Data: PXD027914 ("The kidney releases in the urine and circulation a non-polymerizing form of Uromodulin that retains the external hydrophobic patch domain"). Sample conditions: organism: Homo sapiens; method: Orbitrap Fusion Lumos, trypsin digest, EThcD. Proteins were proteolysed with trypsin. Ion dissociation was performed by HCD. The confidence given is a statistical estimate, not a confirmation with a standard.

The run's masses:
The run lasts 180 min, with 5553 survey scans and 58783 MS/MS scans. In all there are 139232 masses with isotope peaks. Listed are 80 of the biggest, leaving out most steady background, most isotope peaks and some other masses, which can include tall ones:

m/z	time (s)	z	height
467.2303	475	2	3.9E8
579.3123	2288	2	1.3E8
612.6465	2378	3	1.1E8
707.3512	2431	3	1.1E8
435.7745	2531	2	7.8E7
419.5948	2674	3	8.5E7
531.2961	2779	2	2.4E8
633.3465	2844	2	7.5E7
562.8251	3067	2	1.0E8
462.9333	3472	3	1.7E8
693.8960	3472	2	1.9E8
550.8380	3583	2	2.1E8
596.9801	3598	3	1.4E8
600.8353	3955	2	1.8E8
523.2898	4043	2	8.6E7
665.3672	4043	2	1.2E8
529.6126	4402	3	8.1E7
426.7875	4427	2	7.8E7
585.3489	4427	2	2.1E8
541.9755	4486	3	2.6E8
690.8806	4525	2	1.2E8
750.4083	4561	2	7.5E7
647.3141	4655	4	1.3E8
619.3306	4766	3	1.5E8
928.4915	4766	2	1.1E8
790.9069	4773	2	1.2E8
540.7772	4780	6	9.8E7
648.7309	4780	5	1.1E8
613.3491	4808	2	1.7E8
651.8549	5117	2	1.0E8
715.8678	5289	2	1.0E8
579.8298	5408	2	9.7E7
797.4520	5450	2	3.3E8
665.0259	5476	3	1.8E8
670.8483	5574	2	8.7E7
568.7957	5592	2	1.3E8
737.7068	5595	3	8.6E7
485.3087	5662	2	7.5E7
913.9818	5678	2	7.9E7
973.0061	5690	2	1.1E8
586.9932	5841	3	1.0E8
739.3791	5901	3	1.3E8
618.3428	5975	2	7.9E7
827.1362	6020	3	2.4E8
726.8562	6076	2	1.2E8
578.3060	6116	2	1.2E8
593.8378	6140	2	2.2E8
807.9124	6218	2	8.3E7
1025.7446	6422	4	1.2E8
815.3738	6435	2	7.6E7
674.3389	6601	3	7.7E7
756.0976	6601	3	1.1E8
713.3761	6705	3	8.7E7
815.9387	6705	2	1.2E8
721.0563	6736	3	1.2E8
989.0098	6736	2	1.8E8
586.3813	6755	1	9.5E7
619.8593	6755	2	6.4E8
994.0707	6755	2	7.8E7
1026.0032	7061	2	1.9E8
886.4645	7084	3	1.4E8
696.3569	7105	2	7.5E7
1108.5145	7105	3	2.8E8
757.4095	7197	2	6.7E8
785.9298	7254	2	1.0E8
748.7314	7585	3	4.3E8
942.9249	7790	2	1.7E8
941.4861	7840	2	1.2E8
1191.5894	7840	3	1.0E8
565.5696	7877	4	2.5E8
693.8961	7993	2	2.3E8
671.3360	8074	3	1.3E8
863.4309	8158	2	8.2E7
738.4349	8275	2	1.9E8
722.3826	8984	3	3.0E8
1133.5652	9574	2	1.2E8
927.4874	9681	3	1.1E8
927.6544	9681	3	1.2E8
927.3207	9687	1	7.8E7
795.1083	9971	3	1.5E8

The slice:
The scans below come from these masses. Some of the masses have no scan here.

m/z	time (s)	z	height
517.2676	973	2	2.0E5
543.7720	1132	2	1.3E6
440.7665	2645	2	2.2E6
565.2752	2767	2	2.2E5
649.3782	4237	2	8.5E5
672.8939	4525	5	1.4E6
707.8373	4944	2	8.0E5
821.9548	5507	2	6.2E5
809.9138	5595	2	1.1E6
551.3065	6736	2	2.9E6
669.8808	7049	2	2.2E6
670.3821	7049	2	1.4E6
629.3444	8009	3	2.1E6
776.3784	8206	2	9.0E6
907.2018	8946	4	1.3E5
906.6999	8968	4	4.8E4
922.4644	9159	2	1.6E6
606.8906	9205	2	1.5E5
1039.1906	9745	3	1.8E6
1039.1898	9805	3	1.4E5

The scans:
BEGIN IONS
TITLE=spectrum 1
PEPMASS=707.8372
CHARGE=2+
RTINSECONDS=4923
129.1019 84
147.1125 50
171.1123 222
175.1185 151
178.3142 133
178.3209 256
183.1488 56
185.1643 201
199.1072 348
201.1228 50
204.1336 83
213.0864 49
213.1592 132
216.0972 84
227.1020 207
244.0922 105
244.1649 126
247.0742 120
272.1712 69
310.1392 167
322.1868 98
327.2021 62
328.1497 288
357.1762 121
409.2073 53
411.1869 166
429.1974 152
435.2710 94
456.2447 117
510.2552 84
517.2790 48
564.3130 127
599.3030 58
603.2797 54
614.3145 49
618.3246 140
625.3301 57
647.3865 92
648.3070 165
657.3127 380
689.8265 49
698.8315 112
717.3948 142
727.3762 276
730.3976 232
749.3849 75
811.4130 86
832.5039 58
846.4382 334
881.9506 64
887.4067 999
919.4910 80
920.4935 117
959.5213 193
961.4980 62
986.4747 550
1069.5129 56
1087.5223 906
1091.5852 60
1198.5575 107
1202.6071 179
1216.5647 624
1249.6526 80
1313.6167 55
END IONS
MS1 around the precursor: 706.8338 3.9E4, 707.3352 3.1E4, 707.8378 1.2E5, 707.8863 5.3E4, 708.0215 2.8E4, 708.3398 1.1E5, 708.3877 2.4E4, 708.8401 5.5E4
Peak annotations:
175.1185  y1+
322.1868  y2+
435.2710  y3+
564.3130  y4+
727.3762  y5+
887.4067  y6+
986.4747  y7+
1087.5223  y8+
1216.5647  y9+
1313.6167  y10+
657.3127  y10++
199.1072  b2+
328.1497  b3+
429.1974  b4+
1069.5129  y8-H2O+
1198.5575  y9-H2O+
648.3070  y10-H2O++
310.1392  b3-H2O+
411.1869  b4-H2O+
510.2552  b5-H2O+
171.1123  a2+
698.8315  p-H2O++
201.1228  int. TV
227.1020  int. PE
Leading candidate: TPETVC[Carbamidomethyl]YEIFR
Posterior probability: 99%

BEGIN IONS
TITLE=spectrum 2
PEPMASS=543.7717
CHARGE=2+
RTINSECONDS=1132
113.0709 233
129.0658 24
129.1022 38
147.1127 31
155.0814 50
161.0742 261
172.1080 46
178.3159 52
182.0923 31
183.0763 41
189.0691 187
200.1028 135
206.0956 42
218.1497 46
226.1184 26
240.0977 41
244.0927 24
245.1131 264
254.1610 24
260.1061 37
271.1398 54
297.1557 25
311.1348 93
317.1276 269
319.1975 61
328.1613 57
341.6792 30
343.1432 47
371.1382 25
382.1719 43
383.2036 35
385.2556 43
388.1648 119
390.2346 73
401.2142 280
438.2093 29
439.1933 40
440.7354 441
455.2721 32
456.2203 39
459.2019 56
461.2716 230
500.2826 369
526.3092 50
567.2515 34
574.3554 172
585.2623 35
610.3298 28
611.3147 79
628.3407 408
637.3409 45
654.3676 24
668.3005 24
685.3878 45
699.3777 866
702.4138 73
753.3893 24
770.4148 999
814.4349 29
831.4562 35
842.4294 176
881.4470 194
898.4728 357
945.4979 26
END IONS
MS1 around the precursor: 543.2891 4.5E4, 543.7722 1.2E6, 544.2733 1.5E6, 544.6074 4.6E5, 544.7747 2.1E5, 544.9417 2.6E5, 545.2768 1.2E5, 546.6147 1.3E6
Peak annotations:
245.1131  y2+
401.2142  y3+
500.2826  y4+
628.3407  y5+
699.3777  y6+
770.4148  y7+
898.4728  y8+
189.0691  b2+
317.1276  b3+
388.1648  b4+
459.2019  b5+
842.4294  b8+
383.2036  y3-H2O+
610.3298  y5-H2O+
611.3147  y5-NH3+
341.6792  y6-NH3++
753.3893  y7-NH3+
881.4470  y8-NH3+
440.7354  y8-H2O++
371.1382  b4-NH3+
161.0742  a2+
814.4349  a8+
254.1610  int. RP
260.1061  int. MQ
271.1398  int. QAA
455.2721  int. AQVR
Leading candidate: GMQAAQVRPE
Posterior probability: 99%
Apparently also in the isolation window: QAQQETNEQIAATAK/3 at m/z 544.27, with y1+ 147.1127, b2+ 200.1028, y2+ 218.1497, y3+ 319.1975, b3+ 328.1613, y4+ 390.2346, b4+ 456.2203, y5+ 461.2716, y6+ 574.3554, b5+ 585.2623, y7+ 702.4138, y8+ 831.4562, y9+ 945.4979

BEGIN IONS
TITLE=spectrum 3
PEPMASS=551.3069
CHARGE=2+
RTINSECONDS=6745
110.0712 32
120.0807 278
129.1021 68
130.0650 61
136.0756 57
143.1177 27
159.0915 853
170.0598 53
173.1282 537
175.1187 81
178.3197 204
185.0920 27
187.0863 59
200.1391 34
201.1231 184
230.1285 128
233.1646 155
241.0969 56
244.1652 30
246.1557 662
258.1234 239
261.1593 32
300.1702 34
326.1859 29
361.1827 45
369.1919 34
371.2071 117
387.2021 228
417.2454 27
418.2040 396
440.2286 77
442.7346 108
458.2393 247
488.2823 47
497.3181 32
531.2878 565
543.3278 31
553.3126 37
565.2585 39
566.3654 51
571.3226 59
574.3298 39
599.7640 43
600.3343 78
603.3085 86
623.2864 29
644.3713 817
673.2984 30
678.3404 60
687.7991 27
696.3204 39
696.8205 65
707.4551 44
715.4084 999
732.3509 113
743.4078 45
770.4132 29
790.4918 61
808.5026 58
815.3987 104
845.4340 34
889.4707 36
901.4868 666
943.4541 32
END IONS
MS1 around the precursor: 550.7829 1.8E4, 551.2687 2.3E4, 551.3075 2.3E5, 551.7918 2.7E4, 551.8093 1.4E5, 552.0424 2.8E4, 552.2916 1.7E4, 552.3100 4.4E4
Peak annotations:
175.1187  y1+
246.1557  y2+
361.1827  y3+
418.2040  y4+
531.2878  y5+
644.3713  y6+
715.4084  y7+
901.4868  y8+
201.1231  b2+
387.2021  b3+
458.2393  b4+
571.3226  b5+
442.7346  y8-NH3++
369.1919  b3-H2O+
440.2286  b4-H2O+
553.3126  b5-H2O+
173.1282  a2+
543.3278  a5+
230.1285  int. WA-CO
258.1234  int. WA
300.1702  int. LW
371.2071  int. LWA
159.0915  Imm-W
Leading candidate: SLWALIGDAR
Posterior probability: 99%

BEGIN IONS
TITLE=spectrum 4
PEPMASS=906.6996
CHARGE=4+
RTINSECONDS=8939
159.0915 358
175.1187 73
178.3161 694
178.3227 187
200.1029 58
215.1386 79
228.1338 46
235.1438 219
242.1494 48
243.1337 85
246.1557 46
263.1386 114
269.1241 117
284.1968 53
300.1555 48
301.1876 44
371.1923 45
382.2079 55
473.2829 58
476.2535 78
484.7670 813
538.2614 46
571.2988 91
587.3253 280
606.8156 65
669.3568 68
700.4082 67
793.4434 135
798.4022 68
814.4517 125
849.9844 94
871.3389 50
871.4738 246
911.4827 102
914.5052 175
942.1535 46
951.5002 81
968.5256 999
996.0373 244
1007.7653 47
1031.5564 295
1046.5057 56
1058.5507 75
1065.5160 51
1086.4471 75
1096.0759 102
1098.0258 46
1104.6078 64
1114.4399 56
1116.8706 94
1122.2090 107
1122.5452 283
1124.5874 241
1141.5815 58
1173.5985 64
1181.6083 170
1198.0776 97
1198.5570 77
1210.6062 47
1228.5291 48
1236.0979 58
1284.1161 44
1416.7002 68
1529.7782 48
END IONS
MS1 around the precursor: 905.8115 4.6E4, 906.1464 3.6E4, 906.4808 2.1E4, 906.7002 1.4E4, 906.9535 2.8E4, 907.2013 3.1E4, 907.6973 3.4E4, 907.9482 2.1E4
Peak annotations:
175.1187  y1+
246.1557  y2+
473.2829  y4+
587.3253  y5+
700.4082  y6+
814.4517  y7+
871.4738  y8+
968.5256  y9+
484.7670  y9++
1098.0258  y20++
243.1337  b2+
300.1555  b3+
371.1923  b4+
669.3568  b8+
798.4022  b9+
911.4827  b10+
1058.5507  b11+
951.5002  y9-NH3+
476.2535  y9-NH3++
538.2614  b7-H2O+
1141.5815  b12-H2O+
1198.0776  b24-H2O++
1198.5570  b24-NH3++
215.1386  a2+
200.1029  int. AQ
228.1338  int. NI
242.1494  int. QI
269.1241  int. PGN
382.2079  int. PGNI
159.0915  Imm-W
Leading candidate: LEGAGAGIELFTAAQISDIHESSDGWPGNINQVAR
Posterior probability: 90%

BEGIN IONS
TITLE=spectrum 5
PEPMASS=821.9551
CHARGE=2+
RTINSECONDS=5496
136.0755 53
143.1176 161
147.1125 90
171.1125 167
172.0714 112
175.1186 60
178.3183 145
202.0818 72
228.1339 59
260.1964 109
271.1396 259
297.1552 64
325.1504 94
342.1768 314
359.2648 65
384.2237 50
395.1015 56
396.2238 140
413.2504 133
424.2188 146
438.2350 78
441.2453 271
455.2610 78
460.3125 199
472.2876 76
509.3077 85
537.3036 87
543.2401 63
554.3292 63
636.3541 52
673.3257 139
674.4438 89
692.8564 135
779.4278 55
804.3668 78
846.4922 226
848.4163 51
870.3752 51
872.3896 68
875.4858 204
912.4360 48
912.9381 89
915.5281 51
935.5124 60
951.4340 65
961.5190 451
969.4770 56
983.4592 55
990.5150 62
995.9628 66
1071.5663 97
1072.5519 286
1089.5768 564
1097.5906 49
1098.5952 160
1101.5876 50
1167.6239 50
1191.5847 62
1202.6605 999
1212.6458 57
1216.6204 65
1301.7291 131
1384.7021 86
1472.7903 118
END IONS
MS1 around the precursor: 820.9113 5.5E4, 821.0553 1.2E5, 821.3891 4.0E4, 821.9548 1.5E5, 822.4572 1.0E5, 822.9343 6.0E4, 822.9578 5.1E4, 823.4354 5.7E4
Peak annotations:
147.1125  y1+
260.1964  y2+
359.2648  y3+
460.3125  y4+
674.4438  y6+
846.4922  y8+
961.5190  y9+
1089.5768  y10+
1202.6605  y11+
1301.7291  y12+
1472.7903  y14+
171.1125  b2+
228.1339  b3+
342.1768  b4+
441.2453  b5+
554.3292  b6+
1071.5663  y10-H2O+
1072.5519  y10-NH3+
325.1504  b4-NH3+
424.2188  b5-NH3+
537.3036  b6-NH3+
143.1176  a2+
413.2504  a5+
172.0714  int. GN
271.1396  int. VGN
384.2237  int. GNVL
455.2610  int. NVLQ
Leading candidate: AVGNVLQDGDTITVIK
Posterior probability: 99%

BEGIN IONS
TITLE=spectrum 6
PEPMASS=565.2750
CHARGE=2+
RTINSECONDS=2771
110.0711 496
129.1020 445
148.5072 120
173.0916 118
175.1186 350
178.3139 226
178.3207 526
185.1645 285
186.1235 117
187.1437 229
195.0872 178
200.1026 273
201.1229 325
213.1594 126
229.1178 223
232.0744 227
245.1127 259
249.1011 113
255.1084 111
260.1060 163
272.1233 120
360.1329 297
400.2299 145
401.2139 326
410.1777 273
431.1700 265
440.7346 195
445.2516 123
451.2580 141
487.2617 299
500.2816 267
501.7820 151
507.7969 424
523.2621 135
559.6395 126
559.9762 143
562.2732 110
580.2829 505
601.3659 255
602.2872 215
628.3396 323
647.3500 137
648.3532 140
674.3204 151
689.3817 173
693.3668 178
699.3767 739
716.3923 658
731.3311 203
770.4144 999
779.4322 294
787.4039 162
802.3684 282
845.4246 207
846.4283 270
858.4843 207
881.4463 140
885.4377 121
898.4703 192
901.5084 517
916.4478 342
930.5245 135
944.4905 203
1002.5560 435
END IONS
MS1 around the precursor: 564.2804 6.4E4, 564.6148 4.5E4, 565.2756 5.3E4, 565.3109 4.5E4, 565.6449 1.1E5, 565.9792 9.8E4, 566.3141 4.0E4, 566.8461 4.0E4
Compared with scan 2, the neutral mass is about 43.01 Da heavier. Shared peaks include scan 2's y2+, y3+, y4+, y5+, y6+, y7+ and y8+. Shifted by that mass: scan 2's b2+ to 232.0744, b3+ to 360.1329, b4+ to 431.1700, b8+ to 885.4377.
Peak annotations:
245.1127  y2+
401.2139  y3+
500.2816  y4+
628.3396  y5+
699.3767  y6+
770.4144  y7+
898.4703  y8+
232.0744  b2+
360.1329  b3+
431.1700  b4+
885.4377  b8+
881.4463  y8-NH3+
440.7346  y8-H2O++
Leading candidate: [Carbamyl]-GMQAAQVRPE
Posterior probability: 80%

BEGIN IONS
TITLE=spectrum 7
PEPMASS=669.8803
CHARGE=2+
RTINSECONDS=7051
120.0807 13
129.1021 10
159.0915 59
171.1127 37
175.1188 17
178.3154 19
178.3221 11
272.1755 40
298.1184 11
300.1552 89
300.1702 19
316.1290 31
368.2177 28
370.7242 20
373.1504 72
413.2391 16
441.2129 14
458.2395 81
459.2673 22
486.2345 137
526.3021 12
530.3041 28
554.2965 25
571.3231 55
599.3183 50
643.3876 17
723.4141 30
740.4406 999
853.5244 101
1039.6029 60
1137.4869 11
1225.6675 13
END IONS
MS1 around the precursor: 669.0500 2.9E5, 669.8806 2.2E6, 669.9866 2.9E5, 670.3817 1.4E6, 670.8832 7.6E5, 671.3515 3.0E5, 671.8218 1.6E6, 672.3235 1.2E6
Peak annotations:
175.1188  y1+
459.2673  y4+
530.3041  y5+
643.3876  y6+
740.4406  y7+
370.7242  y7++
853.5244  y8+
1039.6029  y9+
1225.6675  y11+
171.1127  b2+
300.1552  b3+
486.2345  b4+
599.3183  b5+
723.4141  y7-NH3+
458.2395  a4+
571.3231  a5+
272.1755  int. WI-CO
298.1184  int. EW-H2O
300.1702  int. WI
316.1290  int. EW
373.1504  int. GEW
159.0915  Imm-W
Leading candidate: LGEWIPLAGINR
Posterior probability: 99%

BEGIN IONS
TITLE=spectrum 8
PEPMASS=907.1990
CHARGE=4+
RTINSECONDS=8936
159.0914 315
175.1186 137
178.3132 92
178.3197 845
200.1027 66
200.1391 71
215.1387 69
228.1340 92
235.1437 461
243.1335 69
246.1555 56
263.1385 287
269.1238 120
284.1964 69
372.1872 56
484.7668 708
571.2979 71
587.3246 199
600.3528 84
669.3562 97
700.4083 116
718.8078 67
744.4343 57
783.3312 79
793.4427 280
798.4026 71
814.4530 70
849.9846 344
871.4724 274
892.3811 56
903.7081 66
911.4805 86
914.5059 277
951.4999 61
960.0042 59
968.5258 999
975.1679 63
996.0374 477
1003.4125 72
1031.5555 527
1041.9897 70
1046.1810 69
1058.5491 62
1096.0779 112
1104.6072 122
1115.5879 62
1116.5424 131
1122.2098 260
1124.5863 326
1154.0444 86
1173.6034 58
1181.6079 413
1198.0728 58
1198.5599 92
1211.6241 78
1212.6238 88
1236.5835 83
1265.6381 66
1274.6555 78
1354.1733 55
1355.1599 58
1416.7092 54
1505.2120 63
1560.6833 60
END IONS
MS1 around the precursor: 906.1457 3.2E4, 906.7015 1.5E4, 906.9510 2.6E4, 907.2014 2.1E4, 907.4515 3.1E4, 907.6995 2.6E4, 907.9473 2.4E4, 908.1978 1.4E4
Peak annotations:
175.1186  y1+
246.1555  y2+
587.3246  y5+
700.4083  y6+
814.4530  y7+
871.4724  y8+
968.5258  y9+
484.7668  y9++
1211.6241  y11+
243.1335  b2+
669.3562  b8+
798.4026  b9+
911.4805  b10+
1058.5491  b11+
951.4999  y9-NH3+
1212.6238  b13-H2O+
1198.0728  b24-H2O++
1198.5599  b24-NH3++
215.1387  a2+
200.1027  int. AGA
269.1238  int. PGN
372.1872  int. TAAQ
159.0914  Imm-W
Leading candidate: LEGAGAGIELFTAAQISDIHESSDGWPGNINQVAR picked at isotope +2
Posterior probability: 80%
Other possibilities: LEGAGAGIELFTAAQ[Deamidated]ISDIHESSDGWPGNINQVAR picked at isotope +1 (prob. 10%)
Deamidation and a 13C precursor both add about 1 Da.

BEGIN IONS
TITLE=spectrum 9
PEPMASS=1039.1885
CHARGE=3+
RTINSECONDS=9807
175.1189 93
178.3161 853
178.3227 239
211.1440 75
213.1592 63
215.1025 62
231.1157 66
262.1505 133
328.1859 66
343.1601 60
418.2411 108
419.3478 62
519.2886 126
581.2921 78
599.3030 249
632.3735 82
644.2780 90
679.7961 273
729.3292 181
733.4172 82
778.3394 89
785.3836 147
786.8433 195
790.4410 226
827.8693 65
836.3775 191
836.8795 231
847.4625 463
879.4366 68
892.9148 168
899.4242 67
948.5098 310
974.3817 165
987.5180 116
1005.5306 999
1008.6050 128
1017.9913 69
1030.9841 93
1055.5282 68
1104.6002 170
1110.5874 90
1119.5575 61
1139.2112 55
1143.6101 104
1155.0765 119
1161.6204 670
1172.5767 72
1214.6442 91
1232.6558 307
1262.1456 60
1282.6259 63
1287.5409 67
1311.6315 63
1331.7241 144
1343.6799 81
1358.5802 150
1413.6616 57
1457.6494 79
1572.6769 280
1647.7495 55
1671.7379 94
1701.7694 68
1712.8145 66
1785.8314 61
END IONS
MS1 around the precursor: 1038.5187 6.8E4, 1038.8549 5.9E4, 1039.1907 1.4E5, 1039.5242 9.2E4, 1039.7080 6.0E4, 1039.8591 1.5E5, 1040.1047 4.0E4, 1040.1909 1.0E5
Peak annotations:
175.1189  y1+
262.1505  y2+
418.2411  y4+
519.2886  y5+
632.3735  y6+
733.4172  y7+
790.4410  y8+
847.4625  y9+
948.5098  y10+
1005.5306  y11+
1104.6002  y12+
1161.6204  y13+
1232.6558  y14+
1331.7241  y15+
599.3030  b6+
785.3836  b7+
899.4242  b8+
1287.5409  b12+
1358.5802  b13+
1457.6494  b14+
1572.6769  b15+
1671.7379  b16+
987.5180  y11-H2O+
1143.6101  y13-H2O+
1214.6442  y14-H2O+
581.2921  b6-H2O+
213.1592  int. VL
215.1025  int. VD
328.1859  int. DVL
343.1601  int. DGAV
Leading candidate: TTGPEIWNDTDGAVDVLVAGVGTGGTITGVSR
Posterior probability: 50%
Other possibilities: TTGPEIWNDTDGAVDVLVAGVGTGGTLTGVSR (prob. 50%)
Mass alone cannot separate the I and L versions.

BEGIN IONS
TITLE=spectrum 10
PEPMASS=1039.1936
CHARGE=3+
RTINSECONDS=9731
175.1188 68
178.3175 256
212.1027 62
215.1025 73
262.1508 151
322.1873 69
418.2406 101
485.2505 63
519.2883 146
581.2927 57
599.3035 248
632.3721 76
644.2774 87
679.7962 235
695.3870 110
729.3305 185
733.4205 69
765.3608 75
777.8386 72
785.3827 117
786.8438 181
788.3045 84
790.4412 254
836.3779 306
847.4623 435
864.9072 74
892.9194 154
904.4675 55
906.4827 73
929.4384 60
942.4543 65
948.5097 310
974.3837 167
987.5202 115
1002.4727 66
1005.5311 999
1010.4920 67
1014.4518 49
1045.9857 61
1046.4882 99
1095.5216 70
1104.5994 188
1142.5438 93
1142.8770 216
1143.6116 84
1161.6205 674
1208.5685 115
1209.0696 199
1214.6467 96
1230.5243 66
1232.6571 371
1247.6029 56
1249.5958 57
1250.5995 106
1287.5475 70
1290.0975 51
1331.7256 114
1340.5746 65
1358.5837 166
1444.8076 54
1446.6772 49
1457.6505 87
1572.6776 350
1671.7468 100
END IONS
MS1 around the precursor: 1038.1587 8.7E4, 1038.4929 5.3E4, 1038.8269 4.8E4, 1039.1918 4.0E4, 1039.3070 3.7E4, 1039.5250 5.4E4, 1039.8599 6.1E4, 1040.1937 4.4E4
Peak annotations:
175.1188  y1+
262.1508  y2+
418.2406  y4+
519.2883  y5+
632.3721  y6+
733.4205  y7+
790.4412  y8+
847.4623  y9+
948.5097  y10+
1005.5311  y11+
1104.5994  y12+
1161.6205  y13+
1232.6571  y14+
1331.7256  y15+
1444.8076  y16+
599.3035  b6+
785.3827  b7+
1014.4518  b9+
1230.5243  b11+
1287.5475  b12+
1358.5837  b13+
1457.6505  b14+
1572.6776  b15+
1671.7468  b16+
987.5202  y11-H2O+
1143.6116  y13-H2O+
1214.6467  y14-H2O+
581.2927  b6-H2O+
1340.5746  b13-H2O+
215.1025  int. VD
Leading candidate: TTGPEIWNDTDGAVDVLVAGVGTGGTITGVSR
Posterior probability: 50%
Other possibilities: TTGPEIWNDTDGAVDVLVAGVGTGGTLTGVSR (prob. 50%)
Mass alone cannot separate the I and L versions.

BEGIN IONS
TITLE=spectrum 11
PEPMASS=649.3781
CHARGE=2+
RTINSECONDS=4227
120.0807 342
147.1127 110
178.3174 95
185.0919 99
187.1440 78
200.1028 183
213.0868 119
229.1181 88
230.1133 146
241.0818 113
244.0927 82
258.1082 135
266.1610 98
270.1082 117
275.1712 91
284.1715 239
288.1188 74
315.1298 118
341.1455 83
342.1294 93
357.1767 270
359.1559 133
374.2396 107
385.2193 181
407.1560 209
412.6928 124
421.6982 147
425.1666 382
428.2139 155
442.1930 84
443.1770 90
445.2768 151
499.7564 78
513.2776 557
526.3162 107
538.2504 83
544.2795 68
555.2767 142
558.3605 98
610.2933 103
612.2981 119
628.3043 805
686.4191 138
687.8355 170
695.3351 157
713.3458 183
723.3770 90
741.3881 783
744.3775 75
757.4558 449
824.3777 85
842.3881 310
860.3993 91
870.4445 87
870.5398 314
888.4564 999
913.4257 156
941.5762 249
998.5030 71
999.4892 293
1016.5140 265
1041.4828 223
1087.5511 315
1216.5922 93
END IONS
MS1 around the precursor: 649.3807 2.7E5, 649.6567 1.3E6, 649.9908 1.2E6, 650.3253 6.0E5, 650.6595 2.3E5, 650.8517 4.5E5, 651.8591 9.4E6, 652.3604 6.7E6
Peak annotations:
147.1127  y1+
275.1712  y2+
374.2396  y3+
445.2768  y4+
558.3605  y5+
686.4191  y6+
757.4558  y7+
870.5398  y8+
941.5762  y9+
229.1181  b2+
357.1767  b3+
428.2139  b4+
Leading candidate: LDQALAQLAVQK
Posterior probability: 99%

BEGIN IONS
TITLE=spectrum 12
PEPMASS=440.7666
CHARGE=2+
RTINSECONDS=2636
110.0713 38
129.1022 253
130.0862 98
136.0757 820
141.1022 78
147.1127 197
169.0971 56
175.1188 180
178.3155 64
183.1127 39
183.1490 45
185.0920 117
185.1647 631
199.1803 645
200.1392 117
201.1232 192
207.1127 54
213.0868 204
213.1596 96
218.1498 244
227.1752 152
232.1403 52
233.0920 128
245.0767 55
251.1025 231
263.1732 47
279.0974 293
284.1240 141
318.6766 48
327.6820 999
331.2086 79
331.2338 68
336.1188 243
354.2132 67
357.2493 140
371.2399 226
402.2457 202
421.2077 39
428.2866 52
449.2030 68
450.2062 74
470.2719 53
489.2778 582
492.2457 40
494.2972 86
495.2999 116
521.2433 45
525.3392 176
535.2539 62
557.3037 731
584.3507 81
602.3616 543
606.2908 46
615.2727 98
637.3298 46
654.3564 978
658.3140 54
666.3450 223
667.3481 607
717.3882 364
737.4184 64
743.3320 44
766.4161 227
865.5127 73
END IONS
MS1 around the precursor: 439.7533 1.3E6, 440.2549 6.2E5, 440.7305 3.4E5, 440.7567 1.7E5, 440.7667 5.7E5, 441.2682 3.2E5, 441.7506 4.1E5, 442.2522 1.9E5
Peak annotations:
175.1188  y1+
371.2399  y3+
557.3037  y5+
654.3564  y6+
327.6820  y6++
227.1752  b2+
354.2132  y3-NH3+
637.3298  y6-NH3+
318.6766  y6-H2O++
199.1803  a2+
284.1240  int. PDA
Leading candidate: LLPDAPVR
Posterior probability: 40%
Apparently also in the isolation window: YDLSAVGR/2 at m/z 440.73, with y2+ 232.1403, b2+ 279.0974, y3+ 331.2086, y4+ 402.2457, y5+ 489.2778, y6+ 602.3616, y7+ 717.3882

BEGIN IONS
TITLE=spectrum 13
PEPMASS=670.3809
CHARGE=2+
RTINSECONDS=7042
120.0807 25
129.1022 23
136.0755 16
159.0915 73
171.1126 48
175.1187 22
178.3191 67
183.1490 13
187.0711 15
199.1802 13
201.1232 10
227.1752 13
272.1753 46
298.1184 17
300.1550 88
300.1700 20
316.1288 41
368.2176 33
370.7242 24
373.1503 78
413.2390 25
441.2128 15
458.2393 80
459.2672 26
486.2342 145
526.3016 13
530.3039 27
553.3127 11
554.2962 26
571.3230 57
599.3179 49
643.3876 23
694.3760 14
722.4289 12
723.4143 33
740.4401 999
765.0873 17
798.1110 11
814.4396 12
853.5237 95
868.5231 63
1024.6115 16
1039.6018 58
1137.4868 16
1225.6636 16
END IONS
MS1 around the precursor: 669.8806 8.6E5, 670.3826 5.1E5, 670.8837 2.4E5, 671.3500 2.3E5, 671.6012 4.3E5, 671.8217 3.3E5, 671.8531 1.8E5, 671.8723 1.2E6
Peak annotations:
175.1187  y1+
459.2672  y4+
530.3039  y5+
643.3876  y6+
740.4401  y7+
370.7242  y7++
853.5237  y8+
1039.6018  y9+
1225.6636  y11+
171.1126  b2+
300.1550  b3+
486.2342  b4+
599.3179  b5+
723.4143  y7-NH3+
458.2393  a4+
571.3230  a5+
187.0711  int. GE
272.1753  int. WI-CO
298.1184  int. EW-H2O
300.1700  int. WI
316.1288  int. EW
373.1503  int. GEW
159.0915  Imm-W
Leading candidate: LGEWIPLAGINR picked at isotope +1
Posterior probability: 99%

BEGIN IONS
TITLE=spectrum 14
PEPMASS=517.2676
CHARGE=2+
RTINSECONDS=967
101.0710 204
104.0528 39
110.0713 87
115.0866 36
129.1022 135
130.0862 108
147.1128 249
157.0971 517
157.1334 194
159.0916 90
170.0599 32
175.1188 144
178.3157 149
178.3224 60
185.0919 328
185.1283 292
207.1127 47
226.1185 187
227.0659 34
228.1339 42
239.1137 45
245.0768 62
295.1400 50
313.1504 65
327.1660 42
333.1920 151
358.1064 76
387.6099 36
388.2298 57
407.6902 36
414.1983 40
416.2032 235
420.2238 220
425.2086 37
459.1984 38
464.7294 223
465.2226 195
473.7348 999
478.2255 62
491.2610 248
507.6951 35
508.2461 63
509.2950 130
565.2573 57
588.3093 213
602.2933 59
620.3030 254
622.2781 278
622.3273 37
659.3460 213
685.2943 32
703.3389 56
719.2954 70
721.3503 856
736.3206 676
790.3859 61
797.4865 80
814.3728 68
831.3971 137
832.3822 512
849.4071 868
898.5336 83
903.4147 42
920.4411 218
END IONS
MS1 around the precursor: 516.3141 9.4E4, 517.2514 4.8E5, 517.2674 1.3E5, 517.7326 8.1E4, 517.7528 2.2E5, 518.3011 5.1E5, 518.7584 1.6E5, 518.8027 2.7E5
Peak annotations:
175.1188  y1+
478.2255  y4+
565.2573  y5+
622.2781  y6+
736.3206  y7+
849.4071  y8+
425.2086  y8++
920.4411  y9+
185.1283  b2+
719.2954  y7-NH3+
831.3971  y8-H2O+
832.3822  y8-NH3+
416.2032  y8-H2O++
903.4147  y9-NH3+
157.1334  a2+
Leading candidate: IAINGSTSDR
Posterior probability: 99%
Apparently also in the isolation window: SPQTEASWK/2 at m/z 517.25, with y1+ 147.1128, b2+ 185.0919, b3+ 313.1504, y2+ 333.1920, b4+ 414.1983, y3+ 420.2238, y4+ 491.2610, y5+ 620.3030, y6+ 721.3503

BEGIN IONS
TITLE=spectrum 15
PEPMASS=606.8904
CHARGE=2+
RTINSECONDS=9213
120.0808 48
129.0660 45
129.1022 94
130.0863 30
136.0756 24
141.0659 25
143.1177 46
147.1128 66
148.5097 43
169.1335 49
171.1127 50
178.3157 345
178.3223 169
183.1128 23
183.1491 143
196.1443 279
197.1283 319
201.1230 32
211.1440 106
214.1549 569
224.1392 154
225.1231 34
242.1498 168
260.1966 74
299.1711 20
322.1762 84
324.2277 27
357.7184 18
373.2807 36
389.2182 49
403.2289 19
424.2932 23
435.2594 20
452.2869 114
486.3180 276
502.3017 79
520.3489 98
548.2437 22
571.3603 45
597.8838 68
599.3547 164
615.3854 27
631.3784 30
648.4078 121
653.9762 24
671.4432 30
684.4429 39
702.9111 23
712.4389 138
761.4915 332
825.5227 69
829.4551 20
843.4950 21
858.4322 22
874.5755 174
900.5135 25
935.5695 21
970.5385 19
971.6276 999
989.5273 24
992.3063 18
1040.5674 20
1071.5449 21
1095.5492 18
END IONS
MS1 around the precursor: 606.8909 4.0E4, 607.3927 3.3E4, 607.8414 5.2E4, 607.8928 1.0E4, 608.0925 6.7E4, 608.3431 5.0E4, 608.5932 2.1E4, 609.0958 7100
Peak annotations:
147.1128  y1+
260.1966  y2+
373.2807  y3+
520.3489  y4+
648.4078  y5+
761.4915  y6+
874.5755  y7+
971.6276  y8+
486.3180  y8++
242.1498  b2+
452.2869  b4+
129.1022  y1-H2O+
130.0863  y1-NH3+
631.3784  y5-NH3+
224.1392  b2-H2O+
225.1231  b2-NH3+
322.1762  b3-NH3+
435.2594  b4-NH3+
935.5695  b8-H2O+
214.1549  a2+
424.2932  a4+
597.8838  p-H2O++
183.1491  int. LP-CO
211.1440  int. LP
324.2277  int. LPL
389.2182  int. LQF
502.3017  int. LLQF
599.3547  int. PLLQF
712.4389  int. PLLQFI
120.0808  Imm-F
Leading candidate: QLPLLQFILK
Posterior probability: 99%

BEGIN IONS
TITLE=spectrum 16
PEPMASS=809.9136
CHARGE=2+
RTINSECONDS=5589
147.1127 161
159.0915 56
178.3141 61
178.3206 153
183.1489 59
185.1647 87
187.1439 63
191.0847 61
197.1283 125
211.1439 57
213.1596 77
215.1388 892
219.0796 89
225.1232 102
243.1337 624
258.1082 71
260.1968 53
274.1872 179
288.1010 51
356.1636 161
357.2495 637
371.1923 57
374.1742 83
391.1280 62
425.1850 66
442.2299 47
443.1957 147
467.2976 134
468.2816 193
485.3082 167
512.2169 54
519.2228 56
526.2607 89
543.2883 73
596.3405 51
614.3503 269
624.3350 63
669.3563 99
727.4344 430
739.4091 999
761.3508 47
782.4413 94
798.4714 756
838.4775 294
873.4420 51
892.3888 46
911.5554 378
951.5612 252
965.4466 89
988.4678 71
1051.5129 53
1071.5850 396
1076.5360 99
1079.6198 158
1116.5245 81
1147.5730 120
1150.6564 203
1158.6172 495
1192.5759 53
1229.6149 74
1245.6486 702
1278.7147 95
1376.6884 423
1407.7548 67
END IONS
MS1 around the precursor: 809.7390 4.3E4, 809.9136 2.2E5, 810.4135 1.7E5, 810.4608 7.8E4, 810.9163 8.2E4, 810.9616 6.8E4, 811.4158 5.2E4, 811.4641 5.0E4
Peak annotations:
147.1127  y1+
260.1968  y2+
357.2495  y3+
485.3082  y4+
614.3503  y5+
727.4344  y6+
798.4714  y7+
911.5554  y8+
1071.5850  y9+
1158.6172  y10+
1245.6486  y11+
1376.6884  y12+
243.1337  b2+
374.1742  b3+
892.3888  b8+
467.2976  y4-H2O+
468.2816  y4-NH3+
596.3405  y5-H2O+
225.1232  b2-H2O+
356.1636  b3-H2O+
443.1957  b4-H2O+
215.1388  a2+
183.1489  int. PL-CO
191.0847  int. MS-CO
211.1439  int. PL
219.0796  int. MS
258.1082  int. EQ
371.1923  int. LEQ
442.2299  int. ALEQ
Leading candidate: EIMSSC[Carbamidomethyl]LALEQPLK
Posterior probability: 99%

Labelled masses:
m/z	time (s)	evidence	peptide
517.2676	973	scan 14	IAINGSTSDR
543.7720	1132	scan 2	GMQAAQVRPE
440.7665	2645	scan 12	LLPDAPVR (only a guess)
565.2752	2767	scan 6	[Carbamyl]-GMQAAQVRPE (uncertain)
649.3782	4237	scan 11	LDQALAQLAVQK
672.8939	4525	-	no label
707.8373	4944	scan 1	TPETVC[Carbamidomethyl]YEIFR
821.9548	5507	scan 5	AVGNVLQDGDTITVIK
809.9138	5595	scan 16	EIMSSC[Carbamidomethyl]LALEQPLK
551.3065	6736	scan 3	SLWALIGDAR
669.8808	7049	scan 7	LGEWIPLAGINR
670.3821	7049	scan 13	LGEWIPLAGINR picked at isotope +1
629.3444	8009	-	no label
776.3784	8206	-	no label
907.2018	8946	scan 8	LEGAGAGIELFTAAQISDIHESSDGWPGNINQVAR picked at isotope +2 (uncertain)
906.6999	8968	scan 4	LEGAGAGIELFTAAQISDIHESSDGWPGNINQVAR
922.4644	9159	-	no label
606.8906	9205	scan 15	QLPLLQFILK
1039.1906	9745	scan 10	TTGPEIWNDTDGAVDVLVAGVGTGGTITGVSR (I or L uncertain)
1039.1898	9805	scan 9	TTGPEIWNDTDGAVDVLVAGVGTGGTITGVSR (I or L uncertain)